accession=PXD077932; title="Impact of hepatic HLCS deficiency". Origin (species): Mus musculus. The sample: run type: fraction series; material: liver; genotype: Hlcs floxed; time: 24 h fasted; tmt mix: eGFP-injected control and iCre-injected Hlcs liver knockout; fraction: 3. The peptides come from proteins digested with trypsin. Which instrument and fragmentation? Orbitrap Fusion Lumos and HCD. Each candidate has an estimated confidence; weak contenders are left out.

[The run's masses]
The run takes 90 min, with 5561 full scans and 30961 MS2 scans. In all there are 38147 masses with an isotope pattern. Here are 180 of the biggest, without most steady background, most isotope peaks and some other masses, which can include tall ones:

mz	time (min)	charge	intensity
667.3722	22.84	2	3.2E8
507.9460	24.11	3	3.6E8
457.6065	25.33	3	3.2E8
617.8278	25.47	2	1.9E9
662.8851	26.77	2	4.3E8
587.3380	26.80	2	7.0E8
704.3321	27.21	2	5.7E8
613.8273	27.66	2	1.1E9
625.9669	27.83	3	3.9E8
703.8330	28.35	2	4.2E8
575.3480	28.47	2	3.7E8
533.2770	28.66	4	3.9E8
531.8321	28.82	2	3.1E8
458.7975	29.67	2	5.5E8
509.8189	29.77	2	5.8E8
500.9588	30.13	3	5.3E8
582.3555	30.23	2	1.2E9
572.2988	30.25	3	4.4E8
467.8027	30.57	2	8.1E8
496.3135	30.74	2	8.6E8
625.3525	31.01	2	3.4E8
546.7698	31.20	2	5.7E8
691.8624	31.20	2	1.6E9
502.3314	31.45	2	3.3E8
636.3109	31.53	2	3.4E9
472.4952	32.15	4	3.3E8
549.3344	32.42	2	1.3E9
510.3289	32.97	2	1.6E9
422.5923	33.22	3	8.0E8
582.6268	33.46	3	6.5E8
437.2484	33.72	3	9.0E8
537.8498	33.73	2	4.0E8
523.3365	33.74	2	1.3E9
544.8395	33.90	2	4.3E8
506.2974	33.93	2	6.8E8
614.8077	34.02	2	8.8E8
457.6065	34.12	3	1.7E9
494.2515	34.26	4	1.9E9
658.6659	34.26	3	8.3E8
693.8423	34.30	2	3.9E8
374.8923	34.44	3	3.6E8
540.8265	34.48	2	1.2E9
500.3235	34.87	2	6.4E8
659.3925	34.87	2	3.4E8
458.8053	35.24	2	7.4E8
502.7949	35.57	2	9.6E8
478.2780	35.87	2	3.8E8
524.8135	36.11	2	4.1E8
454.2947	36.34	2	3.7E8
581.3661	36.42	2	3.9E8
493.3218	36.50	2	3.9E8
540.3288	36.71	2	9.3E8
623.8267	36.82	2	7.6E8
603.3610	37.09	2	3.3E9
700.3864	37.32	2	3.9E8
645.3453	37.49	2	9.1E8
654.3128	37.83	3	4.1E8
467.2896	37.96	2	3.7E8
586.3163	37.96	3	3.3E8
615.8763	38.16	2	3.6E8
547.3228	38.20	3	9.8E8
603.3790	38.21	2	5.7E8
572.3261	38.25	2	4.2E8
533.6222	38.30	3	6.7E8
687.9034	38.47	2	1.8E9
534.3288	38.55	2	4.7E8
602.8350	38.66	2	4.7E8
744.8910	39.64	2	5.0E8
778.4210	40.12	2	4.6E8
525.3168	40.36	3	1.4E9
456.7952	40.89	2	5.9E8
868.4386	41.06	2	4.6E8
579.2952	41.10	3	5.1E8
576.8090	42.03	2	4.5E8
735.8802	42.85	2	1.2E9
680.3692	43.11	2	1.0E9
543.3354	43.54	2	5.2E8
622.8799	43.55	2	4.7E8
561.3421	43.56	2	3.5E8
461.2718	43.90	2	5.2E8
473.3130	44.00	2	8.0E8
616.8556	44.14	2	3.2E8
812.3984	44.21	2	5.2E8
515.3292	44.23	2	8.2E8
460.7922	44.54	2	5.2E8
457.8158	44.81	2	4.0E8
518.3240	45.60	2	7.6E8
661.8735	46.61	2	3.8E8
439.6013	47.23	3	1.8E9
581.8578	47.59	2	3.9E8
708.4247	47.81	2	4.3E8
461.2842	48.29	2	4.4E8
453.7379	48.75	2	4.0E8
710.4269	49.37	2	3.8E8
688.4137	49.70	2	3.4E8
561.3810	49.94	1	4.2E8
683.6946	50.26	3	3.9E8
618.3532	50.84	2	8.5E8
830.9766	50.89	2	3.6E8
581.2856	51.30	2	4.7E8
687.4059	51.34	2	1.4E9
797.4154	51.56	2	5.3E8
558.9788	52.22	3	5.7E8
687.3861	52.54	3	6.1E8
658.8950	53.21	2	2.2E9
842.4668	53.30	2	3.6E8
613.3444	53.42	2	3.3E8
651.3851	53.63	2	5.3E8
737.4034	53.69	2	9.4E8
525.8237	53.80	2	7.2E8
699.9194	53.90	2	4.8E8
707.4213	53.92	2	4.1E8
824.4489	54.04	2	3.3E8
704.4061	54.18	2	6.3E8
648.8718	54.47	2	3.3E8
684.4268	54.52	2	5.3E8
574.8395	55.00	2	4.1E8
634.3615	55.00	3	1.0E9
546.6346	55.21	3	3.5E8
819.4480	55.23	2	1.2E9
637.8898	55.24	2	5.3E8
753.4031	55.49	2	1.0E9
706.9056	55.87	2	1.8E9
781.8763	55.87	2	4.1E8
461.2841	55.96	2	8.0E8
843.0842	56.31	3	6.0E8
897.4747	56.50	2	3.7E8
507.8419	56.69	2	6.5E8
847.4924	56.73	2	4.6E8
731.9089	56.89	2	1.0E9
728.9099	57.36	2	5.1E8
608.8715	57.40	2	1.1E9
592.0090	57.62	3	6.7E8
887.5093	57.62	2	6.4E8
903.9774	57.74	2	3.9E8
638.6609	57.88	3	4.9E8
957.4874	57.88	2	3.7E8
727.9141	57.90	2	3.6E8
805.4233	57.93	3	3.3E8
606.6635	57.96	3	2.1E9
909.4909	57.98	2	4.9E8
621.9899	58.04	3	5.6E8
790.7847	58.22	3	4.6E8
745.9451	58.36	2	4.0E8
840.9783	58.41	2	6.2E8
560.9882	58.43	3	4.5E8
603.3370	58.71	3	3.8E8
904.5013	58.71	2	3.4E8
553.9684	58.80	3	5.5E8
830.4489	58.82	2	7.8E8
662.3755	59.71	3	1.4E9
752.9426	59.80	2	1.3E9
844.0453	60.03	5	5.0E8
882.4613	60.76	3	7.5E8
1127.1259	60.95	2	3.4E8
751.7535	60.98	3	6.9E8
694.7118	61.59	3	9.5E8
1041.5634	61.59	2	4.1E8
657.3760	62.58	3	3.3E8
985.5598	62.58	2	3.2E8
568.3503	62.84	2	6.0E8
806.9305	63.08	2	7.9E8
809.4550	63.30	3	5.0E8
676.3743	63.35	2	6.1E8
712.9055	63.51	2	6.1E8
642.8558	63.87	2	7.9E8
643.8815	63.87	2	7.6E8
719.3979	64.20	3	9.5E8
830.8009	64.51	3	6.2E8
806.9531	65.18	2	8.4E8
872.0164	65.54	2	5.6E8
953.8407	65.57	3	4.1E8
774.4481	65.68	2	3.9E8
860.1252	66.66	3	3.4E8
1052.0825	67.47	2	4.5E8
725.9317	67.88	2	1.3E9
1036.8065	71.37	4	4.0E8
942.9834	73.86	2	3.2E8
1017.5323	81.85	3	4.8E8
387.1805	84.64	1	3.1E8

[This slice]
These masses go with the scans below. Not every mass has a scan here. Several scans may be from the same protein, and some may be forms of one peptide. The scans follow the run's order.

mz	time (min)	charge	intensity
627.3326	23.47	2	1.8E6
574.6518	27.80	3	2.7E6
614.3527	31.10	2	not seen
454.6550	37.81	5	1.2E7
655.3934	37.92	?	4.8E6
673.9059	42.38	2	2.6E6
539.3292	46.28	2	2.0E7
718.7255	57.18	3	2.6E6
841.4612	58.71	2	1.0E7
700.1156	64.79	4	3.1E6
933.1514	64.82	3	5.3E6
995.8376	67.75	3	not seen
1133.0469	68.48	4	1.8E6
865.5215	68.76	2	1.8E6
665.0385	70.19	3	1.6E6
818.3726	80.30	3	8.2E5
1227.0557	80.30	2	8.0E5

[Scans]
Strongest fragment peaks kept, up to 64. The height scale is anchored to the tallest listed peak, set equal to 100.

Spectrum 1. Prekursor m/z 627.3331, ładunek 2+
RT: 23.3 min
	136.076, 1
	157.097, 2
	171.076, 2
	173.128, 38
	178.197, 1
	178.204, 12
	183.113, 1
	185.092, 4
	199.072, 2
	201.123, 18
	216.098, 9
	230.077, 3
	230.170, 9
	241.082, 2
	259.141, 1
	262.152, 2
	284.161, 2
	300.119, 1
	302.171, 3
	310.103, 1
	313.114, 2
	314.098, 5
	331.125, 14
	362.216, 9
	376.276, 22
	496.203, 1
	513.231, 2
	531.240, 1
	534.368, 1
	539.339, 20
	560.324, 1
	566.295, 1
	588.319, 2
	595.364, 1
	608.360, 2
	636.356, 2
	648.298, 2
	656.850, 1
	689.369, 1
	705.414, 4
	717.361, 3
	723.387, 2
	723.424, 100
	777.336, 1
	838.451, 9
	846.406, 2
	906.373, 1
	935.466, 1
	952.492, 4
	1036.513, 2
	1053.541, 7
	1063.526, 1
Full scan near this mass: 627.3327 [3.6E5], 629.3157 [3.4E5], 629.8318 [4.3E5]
Top candidate: TVTNDPSYK[+229.1629] 99%
Source protein: UDP-glucuronosyltransferase (Ugt2b34, Q8K154)
Labelled peaks: y4+ 723.424, a2+ 173.128, y1+ 376.276, y2+ 539.339, b2+ 201.123, internal TND 331.125, internal TN 216.098, tag ion 230.170, y5+ 838.451, y4++ 362.216, y7+ 1053.541, y6+ 952.492, internal PS 185.092, y4-H2O+ 705.414, b3+ 302.171, internal ND 230.077, y3-H2O+ 608.360, b5-H2O+ 513.231, b3-H2O+ 284.161, internal TND-H2O 313.114, internal PS-CO 157.097, y7-NH3+ 1036.513, imm. Y 136.076, b2-H2O+ 183.113, internal DPS 300.119, y6-NH3+ 935.466, b5+ 531.240

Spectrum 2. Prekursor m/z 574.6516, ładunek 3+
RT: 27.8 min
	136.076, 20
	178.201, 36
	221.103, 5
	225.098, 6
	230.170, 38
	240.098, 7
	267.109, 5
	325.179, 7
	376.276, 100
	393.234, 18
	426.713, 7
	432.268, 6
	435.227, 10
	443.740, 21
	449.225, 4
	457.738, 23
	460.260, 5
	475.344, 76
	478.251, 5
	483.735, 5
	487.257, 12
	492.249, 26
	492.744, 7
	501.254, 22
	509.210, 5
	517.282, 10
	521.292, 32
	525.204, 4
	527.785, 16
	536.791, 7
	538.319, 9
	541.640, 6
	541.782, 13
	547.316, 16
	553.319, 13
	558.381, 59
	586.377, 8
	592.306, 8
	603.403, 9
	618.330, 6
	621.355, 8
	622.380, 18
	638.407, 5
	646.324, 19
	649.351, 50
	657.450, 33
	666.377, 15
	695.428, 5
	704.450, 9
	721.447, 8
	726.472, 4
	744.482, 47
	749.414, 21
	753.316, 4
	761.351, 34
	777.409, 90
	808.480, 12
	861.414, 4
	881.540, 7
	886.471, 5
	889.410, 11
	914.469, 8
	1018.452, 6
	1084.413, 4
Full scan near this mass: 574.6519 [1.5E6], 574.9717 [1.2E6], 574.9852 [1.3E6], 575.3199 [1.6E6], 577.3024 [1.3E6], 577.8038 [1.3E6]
Top candidate: [+229.1629]-YQQQHSVM[+15.9949]VK[+229.1629] 99%
Source protein: Peroxisomal biogenesis factor 19 (Pex19, Q8VCI5)
Labelled peaks: y1+ 376.276, b4+ 777.409, y2+ 475.344, y3-CH4SO+ 558.381, b3+ 649.351, y5-CH4SO+ 744.482, tag ion 230.170, y4-CH4SO+ 657.450, b2+ 521.292, b6-H2O++ 492.249, b5++ 457.738, b6++ 501.254, a4+ 749.414, imm. Y 136.076, y3+ 622.380, b1+ 393.234, precursor-CH4SO+++ 553.319, b7-H2O++ 541.782, y5+ 808.480, y4+ 721.447, a3+ 621.355, b5+ 914.469, b6-NH3++ 492.744, y6-CH4SO+ 881.540, internal HS 225.098, a5+ 886.471, b5-NH3++ 449.225

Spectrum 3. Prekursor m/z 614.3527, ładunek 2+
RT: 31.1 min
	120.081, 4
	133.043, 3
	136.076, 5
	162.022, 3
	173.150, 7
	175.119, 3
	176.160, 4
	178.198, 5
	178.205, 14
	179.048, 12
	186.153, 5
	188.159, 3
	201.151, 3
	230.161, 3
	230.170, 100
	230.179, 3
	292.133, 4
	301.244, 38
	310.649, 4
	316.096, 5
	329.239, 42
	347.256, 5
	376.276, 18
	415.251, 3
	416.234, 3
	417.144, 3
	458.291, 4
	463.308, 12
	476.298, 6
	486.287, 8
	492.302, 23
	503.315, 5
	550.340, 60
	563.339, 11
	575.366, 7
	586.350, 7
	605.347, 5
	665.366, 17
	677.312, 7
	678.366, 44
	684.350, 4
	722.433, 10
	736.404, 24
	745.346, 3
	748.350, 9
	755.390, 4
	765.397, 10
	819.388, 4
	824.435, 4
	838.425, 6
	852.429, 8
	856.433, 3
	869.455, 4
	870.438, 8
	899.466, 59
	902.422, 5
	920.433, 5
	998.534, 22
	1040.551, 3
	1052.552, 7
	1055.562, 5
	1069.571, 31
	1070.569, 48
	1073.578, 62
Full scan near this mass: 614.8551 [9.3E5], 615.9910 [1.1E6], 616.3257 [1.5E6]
Top candidate: [+229.1629]-VYADSSK[+229.1629] 99%
Source protein: Tripartite motif-containing protein 14 (Trim14, Q8BVW3)
Labelled peaks: tag ion 230.170, y3+ 550.340, y6+ 899.466, b4+ 678.366, b1+ 329.239, a1+ 301.244, y5+ 736.404, b2+ 492.302, y1+ 376.276, y4+ 665.366, y2+ 463.308, b3+ 563.339, b5+ 765.397, b6+ 852.429, imm. Y 136.076, precursor-H2O++ 605.347, a6+ 824.435

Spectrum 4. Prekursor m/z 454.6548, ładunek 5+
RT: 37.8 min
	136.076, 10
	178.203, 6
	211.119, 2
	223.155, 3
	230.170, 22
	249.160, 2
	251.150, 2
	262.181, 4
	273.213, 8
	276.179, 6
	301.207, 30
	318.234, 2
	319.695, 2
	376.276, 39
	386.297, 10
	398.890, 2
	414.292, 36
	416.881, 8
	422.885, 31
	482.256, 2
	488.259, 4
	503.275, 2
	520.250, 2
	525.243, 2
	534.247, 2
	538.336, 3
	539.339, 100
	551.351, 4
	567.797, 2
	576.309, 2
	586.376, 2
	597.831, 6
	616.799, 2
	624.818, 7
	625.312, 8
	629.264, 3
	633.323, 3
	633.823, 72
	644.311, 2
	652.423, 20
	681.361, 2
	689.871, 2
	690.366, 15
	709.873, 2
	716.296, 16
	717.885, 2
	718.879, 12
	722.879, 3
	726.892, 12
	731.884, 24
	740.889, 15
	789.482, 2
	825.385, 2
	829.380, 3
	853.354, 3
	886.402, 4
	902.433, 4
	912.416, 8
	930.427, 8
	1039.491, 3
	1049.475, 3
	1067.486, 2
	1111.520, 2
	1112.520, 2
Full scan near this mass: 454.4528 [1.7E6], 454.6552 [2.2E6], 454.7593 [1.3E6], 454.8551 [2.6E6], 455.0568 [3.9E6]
Top candidate: [+229.1629]-AIHSNNREDITHIYK[+229.1629] 99%
Source protein: Protein-glutamine gamma-glutamyltransferase K (Tgm1, Q9JLF6)
Labelled peaks: y2+ 539.339, b9++ 633.823, y1+ 376.276, b2+ 414.292, b9+++ 422.885, b1+ 301.207, b11-H2O++ 731.884, tag ion 230.170, y3+ 652.423, b10++ 690.366, b11++ 740.889, imm. Y 136.076, a2+ 386.297, a1+ 273.213, b9-NH3++ 625.312, b9-H2O++ 624.818, b3++ 276.179, b3+ 551.351, internal IH-CO 223.155, b7-NH3++ 503.275, b10-H2O++ 681.361, b8++ 576.309, internal IH 251.150, b8-NH3++ 567.797, y4+ 789.482, b4++ 319.695

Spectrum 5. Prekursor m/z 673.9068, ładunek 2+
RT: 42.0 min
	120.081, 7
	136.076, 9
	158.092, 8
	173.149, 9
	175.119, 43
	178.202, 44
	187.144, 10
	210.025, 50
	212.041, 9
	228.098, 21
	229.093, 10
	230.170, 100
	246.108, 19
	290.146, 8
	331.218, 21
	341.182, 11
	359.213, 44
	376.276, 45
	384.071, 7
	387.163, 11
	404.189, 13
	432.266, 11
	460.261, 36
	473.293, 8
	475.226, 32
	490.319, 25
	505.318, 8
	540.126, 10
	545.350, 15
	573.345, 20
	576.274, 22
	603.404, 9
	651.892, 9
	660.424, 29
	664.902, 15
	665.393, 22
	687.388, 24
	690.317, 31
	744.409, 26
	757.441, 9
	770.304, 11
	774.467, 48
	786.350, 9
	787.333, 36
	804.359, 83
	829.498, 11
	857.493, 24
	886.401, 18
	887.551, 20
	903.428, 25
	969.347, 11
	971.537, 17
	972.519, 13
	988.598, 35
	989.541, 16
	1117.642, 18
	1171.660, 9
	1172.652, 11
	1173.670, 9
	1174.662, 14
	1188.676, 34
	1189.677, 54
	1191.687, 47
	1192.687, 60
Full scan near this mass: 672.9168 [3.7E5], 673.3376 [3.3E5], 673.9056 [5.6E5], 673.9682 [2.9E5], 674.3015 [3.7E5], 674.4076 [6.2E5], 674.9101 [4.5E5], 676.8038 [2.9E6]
Top candidate: [+229.1629]-ETINGLNK[+229.1629] 99%
Source protein: Peptide-N(4)-(N-acetyl-beta-glucosaminyl)asparagine amidase (Ngly1, Q9JI78)
Labelled peaks: tag ion 230.170, y5+ 774.467, y1+ 376.276, b1+ 359.213, b2+ 460.261, y7+ 988.598, y4+ 660.424, b5+ 744.409, y2+ 490.319, b4+ 687.388, b6+ 857.493, precursor-NH3++ 665.393, a1+ 331.218, b3+ 573.345, y6+ 887.551, b7+ 971.537, precursor-H2O++ 664.902, a3+ 545.350, a6+ 829.498, a2+ 432.266, y5-NH3+ 757.441, y3+ 603.404, y2-NH3+ 473.293

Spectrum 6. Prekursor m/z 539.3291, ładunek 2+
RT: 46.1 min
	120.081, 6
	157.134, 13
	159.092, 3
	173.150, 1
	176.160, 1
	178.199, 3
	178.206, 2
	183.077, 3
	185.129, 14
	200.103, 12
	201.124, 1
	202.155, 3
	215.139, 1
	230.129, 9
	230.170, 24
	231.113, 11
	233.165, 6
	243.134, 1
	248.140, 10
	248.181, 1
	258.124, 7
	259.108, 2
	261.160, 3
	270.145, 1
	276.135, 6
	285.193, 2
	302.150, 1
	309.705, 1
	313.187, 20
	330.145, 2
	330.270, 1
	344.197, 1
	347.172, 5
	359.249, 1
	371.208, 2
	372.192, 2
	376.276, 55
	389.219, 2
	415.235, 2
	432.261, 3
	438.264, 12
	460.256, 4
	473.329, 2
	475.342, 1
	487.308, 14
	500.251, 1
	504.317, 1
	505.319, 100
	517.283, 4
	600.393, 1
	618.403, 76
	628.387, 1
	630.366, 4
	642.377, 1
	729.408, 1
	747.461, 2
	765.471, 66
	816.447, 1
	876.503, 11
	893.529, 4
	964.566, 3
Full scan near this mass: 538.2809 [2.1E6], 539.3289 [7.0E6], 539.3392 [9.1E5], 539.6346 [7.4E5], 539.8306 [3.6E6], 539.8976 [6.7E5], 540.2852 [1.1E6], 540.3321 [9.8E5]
Top candidate: LAQFIEK[+229.1629] 99%
Source protein: Pterin-4-alpha-carbinolamine dehydratase 2 (Pcbd2, Q9CZL5)
Labelled peaks: y2+ 505.319, y3+ 618.403, y4+ 765.471, y1+ 376.276, tag ion 230.170, b3+ 313.187, y2-H2O+ 487.308, b2+ 185.129, a2+ 157.134, internal AQ 200.103, y5-H2O++ 438.264, y5-NH3+ 876.503, internal QF-CO 248.140, internal FI-CO 233.165, internal QF 276.135, imm. F 120.081, internal AQF 347.172, y5+ 893.529, b4+ 460.256, internal FI 261.160, a4+ 432.261, y6+ 964.566, internal QFI 389.219, a3+ 285.193, y4-H2O+ 747.461, internal IE 243.134, y1-NH3+ 359.249, y3-H2O+ 600.393, internal IE-CO 215.139

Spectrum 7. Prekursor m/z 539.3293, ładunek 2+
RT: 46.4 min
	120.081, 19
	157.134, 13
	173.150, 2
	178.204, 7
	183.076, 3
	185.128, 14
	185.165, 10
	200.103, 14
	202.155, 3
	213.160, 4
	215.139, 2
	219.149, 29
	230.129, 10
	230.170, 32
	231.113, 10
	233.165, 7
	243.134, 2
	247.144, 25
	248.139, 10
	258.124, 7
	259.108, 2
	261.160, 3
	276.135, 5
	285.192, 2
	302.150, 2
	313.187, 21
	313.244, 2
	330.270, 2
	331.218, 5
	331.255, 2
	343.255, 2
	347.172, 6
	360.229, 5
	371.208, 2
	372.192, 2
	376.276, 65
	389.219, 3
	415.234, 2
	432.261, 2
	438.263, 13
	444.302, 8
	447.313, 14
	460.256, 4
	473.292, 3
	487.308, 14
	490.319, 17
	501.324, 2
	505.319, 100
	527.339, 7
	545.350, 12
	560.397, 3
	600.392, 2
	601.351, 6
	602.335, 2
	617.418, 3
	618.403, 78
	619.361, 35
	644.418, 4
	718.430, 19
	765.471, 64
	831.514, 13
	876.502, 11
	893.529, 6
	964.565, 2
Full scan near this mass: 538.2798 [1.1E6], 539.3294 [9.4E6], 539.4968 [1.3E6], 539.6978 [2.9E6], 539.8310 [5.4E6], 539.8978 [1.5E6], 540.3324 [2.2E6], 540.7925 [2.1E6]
Same precursor as scan 6 and at about the same time. The peaks in common include that scan's b3+, b4+, y1+, y2+, y3+, y4+, y5+ and y6+.
Top candidate: LAQFIEK[+229.1629] 99%
Source protein: Pterin-4-alpha-carbinolamine dehydratase 2 (Pcbd2, Q9CZL5)
Labelled peaks: y2+ 505.319, y3+ 618.403, y1+ 376.276, y4+ 765.471, tag ion 230.170, b3+ 313.187, imm. F 120.081, y2-H2O+ 487.308, internal AQ 200.103, b2+ 185.128, a2+ 157.134, y5-H2O++ 438.263, y5-NH3+ 876.502, internal QF-CO 248.139, internal FI-CO 233.165, y5+ 893.529, internal AQF 347.172, internal QF 276.135, b4+ 460.256, internal FI 261.160, internal QFI 389.219, a3+ 285.192, internal IE 243.134, a4+ 432.261, y6+ 964.565, y3-H2O+ 600.392, internal IE-CO 215.139

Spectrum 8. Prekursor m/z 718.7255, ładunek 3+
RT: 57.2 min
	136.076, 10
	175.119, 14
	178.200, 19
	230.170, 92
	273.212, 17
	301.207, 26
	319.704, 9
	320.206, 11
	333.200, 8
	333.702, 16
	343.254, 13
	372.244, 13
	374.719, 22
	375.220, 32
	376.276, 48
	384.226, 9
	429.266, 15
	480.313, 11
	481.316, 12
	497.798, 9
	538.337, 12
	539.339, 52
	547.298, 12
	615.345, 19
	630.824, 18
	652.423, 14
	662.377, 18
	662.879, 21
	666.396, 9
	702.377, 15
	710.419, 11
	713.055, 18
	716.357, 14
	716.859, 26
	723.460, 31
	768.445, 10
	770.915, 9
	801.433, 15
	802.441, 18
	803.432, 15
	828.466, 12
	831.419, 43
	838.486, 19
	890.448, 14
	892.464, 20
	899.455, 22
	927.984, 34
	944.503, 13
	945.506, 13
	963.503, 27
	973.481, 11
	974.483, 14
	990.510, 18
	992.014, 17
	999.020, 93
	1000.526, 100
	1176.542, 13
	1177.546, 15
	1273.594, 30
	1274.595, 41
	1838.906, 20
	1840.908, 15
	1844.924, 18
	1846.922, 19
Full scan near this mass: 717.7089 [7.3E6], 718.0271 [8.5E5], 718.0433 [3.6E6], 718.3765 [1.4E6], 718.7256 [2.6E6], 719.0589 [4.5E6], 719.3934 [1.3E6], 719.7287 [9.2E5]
Top candidate: [+229.1629]-AAGWSELSERDAIYK[+229.1629] 99%
Source protein: Pterin-4-alpha-carbinolamine dehydratase 2 (Pcbd2, Q9CZL5)
Labelled peaks: tag ion 230.170, y2+ 539.339, y1+ 376.276, b6+ 831.419, y4+ 723.460, b1+ 301.207, y9++ M+1 662.879, b4+ 615.345, y5+ 838.486, y9++ 662.377, precursor-NH3+++ 713.055, a1+ 273.212, b5+ 702.377, b3+ 429.266, b11++ 716.357, y3+ 652.423, b7+ M+1 945.506, b7+ 944.503, b2+ 372.244, imm. Y 136.076, y6++ 497.798

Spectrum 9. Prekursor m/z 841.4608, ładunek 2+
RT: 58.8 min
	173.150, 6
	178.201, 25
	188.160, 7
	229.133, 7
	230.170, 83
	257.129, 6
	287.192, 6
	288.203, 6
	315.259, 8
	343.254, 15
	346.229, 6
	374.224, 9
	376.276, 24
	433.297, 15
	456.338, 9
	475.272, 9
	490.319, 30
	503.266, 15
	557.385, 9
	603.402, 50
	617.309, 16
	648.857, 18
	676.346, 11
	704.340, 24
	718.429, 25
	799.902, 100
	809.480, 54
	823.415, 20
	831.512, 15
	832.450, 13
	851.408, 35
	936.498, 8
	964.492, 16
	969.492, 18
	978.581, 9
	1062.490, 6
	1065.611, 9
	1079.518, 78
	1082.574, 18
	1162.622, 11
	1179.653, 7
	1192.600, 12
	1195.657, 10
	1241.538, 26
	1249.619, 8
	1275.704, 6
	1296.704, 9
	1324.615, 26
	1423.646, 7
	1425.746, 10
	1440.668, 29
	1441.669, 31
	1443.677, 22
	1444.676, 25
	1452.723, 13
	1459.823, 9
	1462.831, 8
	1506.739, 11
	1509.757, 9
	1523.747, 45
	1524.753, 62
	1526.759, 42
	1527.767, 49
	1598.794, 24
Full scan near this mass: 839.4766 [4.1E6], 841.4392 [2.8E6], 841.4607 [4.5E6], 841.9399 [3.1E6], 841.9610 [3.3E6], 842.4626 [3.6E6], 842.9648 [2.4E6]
Top candidate: [+229.1629]-GSENSFIDLGGK[+229.1629] 99%
Source protein: Fibrinogen-like protein 1 (Fgl1, Q71KU9)
Labelled peaks: tag ion 230.170, b8+ 1079.518, y4+ 603.402, b6+ 851.408, y3+ 490.319, y5+ 718.429, y1+ 376.276, b5+ 704.340, a6+ 823.415, b4+ 617.309, b7+ 964.492, y2+ 433.297, y6+ 831.512, b3+ 503.266, precursor-H2O++ 832.450, b9+ 1192.600, a5+ 676.346, y9-NH3+ 1162.622, y8+ 1065.611, a3+ 475.272, y7+ 978.581, b2+ 374.224, b10+ 1249.619, a7+ 936.498, y9+ 1179.653, b8-NH3+ 1062.490, a2+ 346.229, b1+ 287.192

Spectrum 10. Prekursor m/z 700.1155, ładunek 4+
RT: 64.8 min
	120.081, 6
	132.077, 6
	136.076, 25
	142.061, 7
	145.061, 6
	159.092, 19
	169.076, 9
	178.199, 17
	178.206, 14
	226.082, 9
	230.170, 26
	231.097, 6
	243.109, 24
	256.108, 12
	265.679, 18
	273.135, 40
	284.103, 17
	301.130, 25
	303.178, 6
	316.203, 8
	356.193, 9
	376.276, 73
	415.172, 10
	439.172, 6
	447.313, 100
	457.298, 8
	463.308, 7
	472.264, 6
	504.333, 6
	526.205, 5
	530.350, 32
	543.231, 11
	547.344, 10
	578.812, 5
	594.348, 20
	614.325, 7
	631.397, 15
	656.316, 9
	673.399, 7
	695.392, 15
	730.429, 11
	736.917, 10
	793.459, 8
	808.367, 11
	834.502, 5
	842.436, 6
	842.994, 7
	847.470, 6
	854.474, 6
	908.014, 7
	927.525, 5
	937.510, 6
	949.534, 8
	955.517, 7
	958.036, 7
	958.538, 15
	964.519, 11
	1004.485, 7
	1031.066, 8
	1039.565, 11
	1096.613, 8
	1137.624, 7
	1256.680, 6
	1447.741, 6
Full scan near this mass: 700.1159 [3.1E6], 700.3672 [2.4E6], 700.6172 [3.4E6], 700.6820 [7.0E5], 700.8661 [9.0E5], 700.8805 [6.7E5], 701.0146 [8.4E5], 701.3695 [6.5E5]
Top candidate: NWNQLYTEVLGRPTTLSETM[+15.9949]AK[+229.1629] 90%
Source protein: UDP-glucuronosyltransferase (Ugt2b34, Q8K154)
Labelled peaks: y2+ 447.313, y1+ 376.276, a2+ 273.135, y3-CH4SO+ 530.350, tag ion 230.170, imm. Y 136.076, b2+ 301.130, internal NQ 243.109, y3+ 594.348, imm. W 159.092, b2-NH3+ 284.103, y4+ 695.392, y4-CH4SO+ 631.397, b4+ 543.231, b3+ 415.172, internal NQL 356.193, b5+ 656.316, internal TE 231.097, y6-CH4SO+ 847.470, b4-NH3+ 526.205

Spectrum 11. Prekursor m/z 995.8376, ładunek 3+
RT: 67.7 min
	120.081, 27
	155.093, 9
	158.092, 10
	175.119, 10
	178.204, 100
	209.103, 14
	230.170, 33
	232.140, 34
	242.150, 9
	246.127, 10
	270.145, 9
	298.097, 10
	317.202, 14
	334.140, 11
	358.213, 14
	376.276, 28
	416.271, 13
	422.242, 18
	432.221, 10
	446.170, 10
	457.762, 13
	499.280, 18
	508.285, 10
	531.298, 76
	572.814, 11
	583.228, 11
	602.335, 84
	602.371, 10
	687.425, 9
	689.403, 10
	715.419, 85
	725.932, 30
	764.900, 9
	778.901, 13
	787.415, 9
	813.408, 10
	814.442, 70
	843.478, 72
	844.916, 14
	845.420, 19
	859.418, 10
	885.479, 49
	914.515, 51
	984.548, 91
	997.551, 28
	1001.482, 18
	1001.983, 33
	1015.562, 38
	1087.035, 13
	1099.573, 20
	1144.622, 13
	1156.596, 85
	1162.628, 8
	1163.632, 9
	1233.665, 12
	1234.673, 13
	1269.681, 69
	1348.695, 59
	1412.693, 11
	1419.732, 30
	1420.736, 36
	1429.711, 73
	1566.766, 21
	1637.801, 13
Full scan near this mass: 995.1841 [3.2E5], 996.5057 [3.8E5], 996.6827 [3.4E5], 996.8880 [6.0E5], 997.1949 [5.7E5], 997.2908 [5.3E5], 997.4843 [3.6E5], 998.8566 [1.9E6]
Top candidate: [+229.1629]-SVDALQATFADAHC[+57.0215]LGDVAPTALAEGR 99%
Source protein: Perilipin-5 (Plin5, Q8BVZ1)
Labelled peaks: y10+ 984.548, b5+ 715.419, y12+ 1156.596, b4+ 602.335, b3+ 531.298, y14+ 1429.711, b6+ 843.478, y8+ 814.442, y13+ 1269.681, b11+ 1348.695, b7+ 914.515, y9+ 885.479, b8+ 1015.562, b12+ M+1 1420.736, y2+ 232.140, tag ion 230.170, b17++ M+1 1001.983, b12+ 1419.732, b8-H2O+ 997.551, imm. F 120.081, y15+ 1566.766, y11+ 1099.573, b17++ 1001.482, internal AH 209.103, b1+ 317.202, b13++ 778.901, b9-H2O+ 1144.622, b10+ M+1 1234.673, b2+ 416.271, y16+ 1637.801, b10+ 1233.665, internal FAD 334.140, y14-NH3+ 1412.693, y4+ 432.221, internal HC[+57.0215] 298.097, y1+ 175.119, y1-NH3+ 158.092, internal C[+57.0215]LGD 446.170, a5+ 687.425, b9+ M+1 1163.632, internal APT 270.145, internal LQ 242.150, b9+ 1162.628

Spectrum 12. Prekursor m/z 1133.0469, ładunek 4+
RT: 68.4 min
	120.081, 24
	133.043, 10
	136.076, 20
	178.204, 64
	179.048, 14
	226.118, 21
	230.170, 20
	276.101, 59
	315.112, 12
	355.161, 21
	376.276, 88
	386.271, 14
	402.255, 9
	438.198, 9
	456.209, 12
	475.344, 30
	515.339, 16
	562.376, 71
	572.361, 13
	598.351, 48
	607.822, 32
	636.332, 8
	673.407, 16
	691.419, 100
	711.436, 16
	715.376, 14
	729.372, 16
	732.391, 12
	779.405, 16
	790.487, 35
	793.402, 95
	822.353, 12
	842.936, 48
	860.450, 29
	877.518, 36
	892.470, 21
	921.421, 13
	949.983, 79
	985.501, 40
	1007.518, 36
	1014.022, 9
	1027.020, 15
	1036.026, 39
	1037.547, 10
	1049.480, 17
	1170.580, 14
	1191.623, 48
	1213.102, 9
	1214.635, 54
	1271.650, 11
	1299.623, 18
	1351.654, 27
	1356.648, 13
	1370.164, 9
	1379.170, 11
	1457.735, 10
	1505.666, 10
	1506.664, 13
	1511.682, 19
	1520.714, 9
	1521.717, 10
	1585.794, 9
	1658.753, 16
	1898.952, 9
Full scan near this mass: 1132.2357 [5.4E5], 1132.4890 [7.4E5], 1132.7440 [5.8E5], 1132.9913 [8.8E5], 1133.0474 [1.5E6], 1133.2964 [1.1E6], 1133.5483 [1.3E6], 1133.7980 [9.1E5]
Top candidate: [+229.1629]-RPDLPSGFDGWQVVDATPQETSSGIFC[+57.0215]C[+57.0215]GPC[+57.0215]SVESVK[+229.1629] via the M+1 peak 99%
Source protein: Protein-glutamine gamma-glutamyltransferase K (Tgm1, Q9JLF6)
Labelled peaks: y4+ 691.419, b12++ 793.402, y1+ 376.276, b15++ 949.983, y3+ 562.376, b9+ 1214.635, y9+ 1191.623, b3+ 598.351, b13++ 842.936, b16++ 985.501, b17++ 1036.026, y6+ 877.518, y5+ 790.487, b9++ 607.822, y2+ 475.344, y10+ 1351.654, imm. F 120.081, internal PQE 355.161, b14++ 892.470, internal PQ 226.118, tag ion 230.170, y11+ 1511.682, y4-H2O+ 673.407, y12+ 1658.753, b11++ 729.372, b4+ 711.436, b17-H2O++ 1027.020, b1+ 386.271, internal C[+57.0215]GP 315.112, internal TPQE 456.209, b24++ 1379.170, b10+ 1271.650, imm. C(cam) 133.043, b11+ 1457.735, y7+ 1037.547, b15+ 1898.952, b12+ 1585.794, b20++ 1213.102, b24-H2O++ 1370.164, b10++ 636.332

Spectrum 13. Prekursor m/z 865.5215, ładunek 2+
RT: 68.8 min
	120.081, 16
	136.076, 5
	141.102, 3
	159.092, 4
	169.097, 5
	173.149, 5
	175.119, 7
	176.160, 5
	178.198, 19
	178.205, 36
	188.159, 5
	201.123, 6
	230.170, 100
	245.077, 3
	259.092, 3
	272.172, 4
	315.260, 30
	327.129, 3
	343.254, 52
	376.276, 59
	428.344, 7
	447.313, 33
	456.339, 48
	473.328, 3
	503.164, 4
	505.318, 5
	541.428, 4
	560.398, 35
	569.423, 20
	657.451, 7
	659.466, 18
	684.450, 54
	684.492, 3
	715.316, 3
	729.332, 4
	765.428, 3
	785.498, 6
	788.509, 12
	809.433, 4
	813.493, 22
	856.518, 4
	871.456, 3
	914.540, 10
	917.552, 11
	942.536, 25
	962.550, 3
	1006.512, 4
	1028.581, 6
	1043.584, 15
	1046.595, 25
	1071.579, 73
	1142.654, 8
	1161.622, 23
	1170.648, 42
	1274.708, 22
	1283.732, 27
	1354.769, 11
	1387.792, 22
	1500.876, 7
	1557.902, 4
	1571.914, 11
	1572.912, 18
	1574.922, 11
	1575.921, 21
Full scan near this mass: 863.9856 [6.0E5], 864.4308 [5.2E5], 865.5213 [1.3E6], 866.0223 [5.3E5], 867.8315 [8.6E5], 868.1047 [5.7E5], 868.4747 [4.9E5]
Top candidate: [+229.1629]-LLLDEEEVLAK[+229.1629] 99%
Source protein: Tripartite motif-containing protein 14 (Trim14, Q8BVW3)
Labelled peaks: tag ion 230.170, b7+ 1071.579, y1+ 376.276, b4+ 684.450, b1+ 343.254, b2+ 456.339, b8+ 1170.648, y3+ 560.398, y2+ 447.313, a1+ 315.260, b9+ 1283.732, b6+ 942.536, y7+ 1046.595, y8+ 1161.622, y9+ 1274.708, y10+ 1387.792, b5+ 813.493, b3+ 569.423, y4+ 659.466, a7+ 1043.584, y5+ 788.509, y6+ 917.552, b10+ 1354.769, a6+ 914.540, a8+ 1142.654, a2+ 428.344, a5+ 785.498, y7-H2O+ 1028.581, internal DEEE 503.164, a3+ 541.428, precursor-H2O++ 856.518, internal EE 259.092, internal DE 245.077

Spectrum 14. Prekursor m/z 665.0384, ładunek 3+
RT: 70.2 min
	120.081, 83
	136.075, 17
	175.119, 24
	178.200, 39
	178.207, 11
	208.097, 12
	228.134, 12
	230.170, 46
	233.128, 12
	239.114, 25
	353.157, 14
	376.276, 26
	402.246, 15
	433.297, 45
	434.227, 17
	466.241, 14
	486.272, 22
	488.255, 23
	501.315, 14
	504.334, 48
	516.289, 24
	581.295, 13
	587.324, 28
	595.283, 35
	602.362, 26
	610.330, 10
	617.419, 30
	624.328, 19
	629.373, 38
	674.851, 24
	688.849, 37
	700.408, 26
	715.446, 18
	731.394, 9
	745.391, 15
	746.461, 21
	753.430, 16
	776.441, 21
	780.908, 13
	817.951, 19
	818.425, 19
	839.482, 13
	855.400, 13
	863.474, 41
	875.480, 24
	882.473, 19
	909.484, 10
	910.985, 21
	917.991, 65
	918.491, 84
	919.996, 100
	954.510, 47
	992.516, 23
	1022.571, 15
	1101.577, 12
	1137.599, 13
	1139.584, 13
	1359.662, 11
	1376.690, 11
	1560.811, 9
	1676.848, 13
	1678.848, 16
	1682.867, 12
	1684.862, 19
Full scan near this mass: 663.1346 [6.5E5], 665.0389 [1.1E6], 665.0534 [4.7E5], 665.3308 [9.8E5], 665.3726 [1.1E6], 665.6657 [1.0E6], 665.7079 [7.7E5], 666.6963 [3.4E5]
Top candidate: [+229.1629]-EEVLRDFEELAGK[+229.1629] 99%
Source protein: tRNA (guanine(6)-N(2))-methyltransferase THUMP3 (Thumpd3, P97770)
Labelled peaks: imm. F 120.081, y3+ 504.334, b6-NH3+ 954.510, tag ion 230.170, y2+ 433.297, b9++ 688.849, y4+ 617.419, b3+ 587.324, b4+ 700.408, y1+ 376.276, b2+ 488.255, b6++ 486.272, y5+ 746.461, y12++ 817.951, b8++ 624.328, y11++ 753.430, y7+ 1022.571, b10++ 745.391, b11++ 780.908, b5-NH3+ 839.482, y8+ 1137.599, b7-NH3+ 1101.577, b9-NH3+ 1359.662, b9+ 1376.690, b11+ 1560.811

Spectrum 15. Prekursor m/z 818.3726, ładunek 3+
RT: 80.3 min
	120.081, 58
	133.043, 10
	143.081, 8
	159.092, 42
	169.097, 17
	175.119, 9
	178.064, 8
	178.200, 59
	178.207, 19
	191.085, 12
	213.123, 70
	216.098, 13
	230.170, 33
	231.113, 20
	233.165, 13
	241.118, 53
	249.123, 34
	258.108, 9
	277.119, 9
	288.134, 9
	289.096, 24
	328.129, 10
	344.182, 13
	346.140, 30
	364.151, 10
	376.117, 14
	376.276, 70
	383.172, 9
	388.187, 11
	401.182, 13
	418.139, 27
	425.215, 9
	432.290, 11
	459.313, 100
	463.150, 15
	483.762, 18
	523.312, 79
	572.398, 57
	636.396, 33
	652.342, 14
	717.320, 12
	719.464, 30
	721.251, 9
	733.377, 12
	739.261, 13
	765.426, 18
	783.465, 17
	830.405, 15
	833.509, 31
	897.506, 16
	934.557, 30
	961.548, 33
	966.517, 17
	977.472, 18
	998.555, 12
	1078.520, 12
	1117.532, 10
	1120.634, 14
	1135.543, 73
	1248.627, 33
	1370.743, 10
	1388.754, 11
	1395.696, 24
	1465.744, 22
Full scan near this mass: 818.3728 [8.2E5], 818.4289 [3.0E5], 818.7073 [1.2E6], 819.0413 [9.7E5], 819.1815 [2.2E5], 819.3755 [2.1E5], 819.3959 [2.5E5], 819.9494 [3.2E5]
Top candidate: EFSMEDIC[+57.0215]QEWTNFIM[+15.9949]K[+229.1629] 99%
Source protein: Alpha-tocopherol transfer protein (Ttpa, Q8BWP5)
Labelled peaks: y2-CH4SO+ 459.313, y2+ 523.312, y1+ 376.276, imm. F 120.081, y3-CH4SO+ 572.398, imm. W 159.092, a2+ 249.123, y3+ 636.396, tag ion 230.170, y5-CH4SO+ 833.509, y4-CH4SO+ 719.464, b3-H2O+ 346.140, y6-CH4SO+ 934.557, internal C[+57.0215]QE 418.139, y4+ 783.465, y5+ 897.506, internal SMED 463.150, internal MED 376.117, y7-CH4SO+ 1120.634, b6+ 739.261, y6+ 998.555, imm. C(cam) 133.043, b3+ 364.151, b2+ 277.119, b6-H2O+ 721.251

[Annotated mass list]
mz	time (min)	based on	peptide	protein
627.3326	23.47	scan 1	TVTNDPSYK[+229.1629]	Ugt2b34
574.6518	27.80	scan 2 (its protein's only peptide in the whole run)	[+229.1629]-YQQQHSVM[+15.9949]VK[+229.1629]	Pex19 (rests on one peptide)
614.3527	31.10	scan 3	[+229.1629]-VYADSSK[+229.1629]	Trim14
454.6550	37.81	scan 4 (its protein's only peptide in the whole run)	[+229.1629]-AIHSNNREDITHIYK[+229.1629]	Tgm1 (rests on one peptide)
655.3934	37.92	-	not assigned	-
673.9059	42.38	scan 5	[+229.1629]-ETINGLNK[+229.1629]	Ngly1
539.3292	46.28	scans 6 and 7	LAQFIEK[+229.1629]	Pcbd2
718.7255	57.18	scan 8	[+229.1629]-AAGWSELSERDAIYK[+229.1629]	Pcbd2
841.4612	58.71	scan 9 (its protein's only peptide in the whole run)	[+229.1629]-GSENSFIDLGGK[+229.1629]	Fgl1 (rests on one peptide)
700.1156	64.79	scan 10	NWNQLYTEVLGRPTTLSETM[+15.9949]AK[+229.1629]	Ugt2b34
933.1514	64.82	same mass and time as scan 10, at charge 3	NWNQLYTEVLGRPTTLSETM[+15.9949]AK[+229.1629]	Ugt2b34
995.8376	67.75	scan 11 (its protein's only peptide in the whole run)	[+229.1629]-SVDALQATFADAHC[+57.0215]LGDVAPTALAEGR	Plin5 (rests on one peptide)
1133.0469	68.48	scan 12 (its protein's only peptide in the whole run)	[+229.1629]-RPDLPSGFDGWQVVDATPQETSSGIFC[+57.0215]C[+57.0215]GPC[+57.0215]SVESVK[+229.1629] via the M+1 peak	Tgm1 (rests on one peptide)
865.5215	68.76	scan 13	[+229.1629]-LLLDEEEVLAK[+229.1629]	Trim14
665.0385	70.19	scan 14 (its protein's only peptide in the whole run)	[+229.1629]-EEVLRDFEELAGK[+229.1629]	Thumpd3 (rests on one peptide)
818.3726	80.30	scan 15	EFSMEDIC[+57.0215]QEWTNFIM[+15.9949]K[+229.1629]	Ttpa
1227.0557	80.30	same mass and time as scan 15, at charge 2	EFSMEDIC[+57.0215]QEWTNFIM[+15.9949]K[+229.1629]	Ttpa

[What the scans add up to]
- Scans 1 and 10: 2 peptides of UDP-glucuronosyltransferase (Ugt2b34, Q8K154). These scans cover residues 234-255 and 434-442 of its 532 residues.
- Scans 3 and 13: 2 peptides of Tripartite motif-containing protein 14 (Trim14, Q8BVW3). These scans cover residues 100-106 and 118-128 of its 440 residues.
- Scans 4 and 12: 2 peptides of Protein-glutamine gamma-glutamyltransferase K (Tgm1, Q9JLF6). These scans cover residues 444-480 and 530-544 of its 815 residues.
- Scans 6, 7 and 8: 2 peptides of Pterin-4-alpha-carbinolamine dehydratase 2 (Pcbd2, Q9CZL5). These scans cover residues 55-69 and 125-131 of its 136 residues.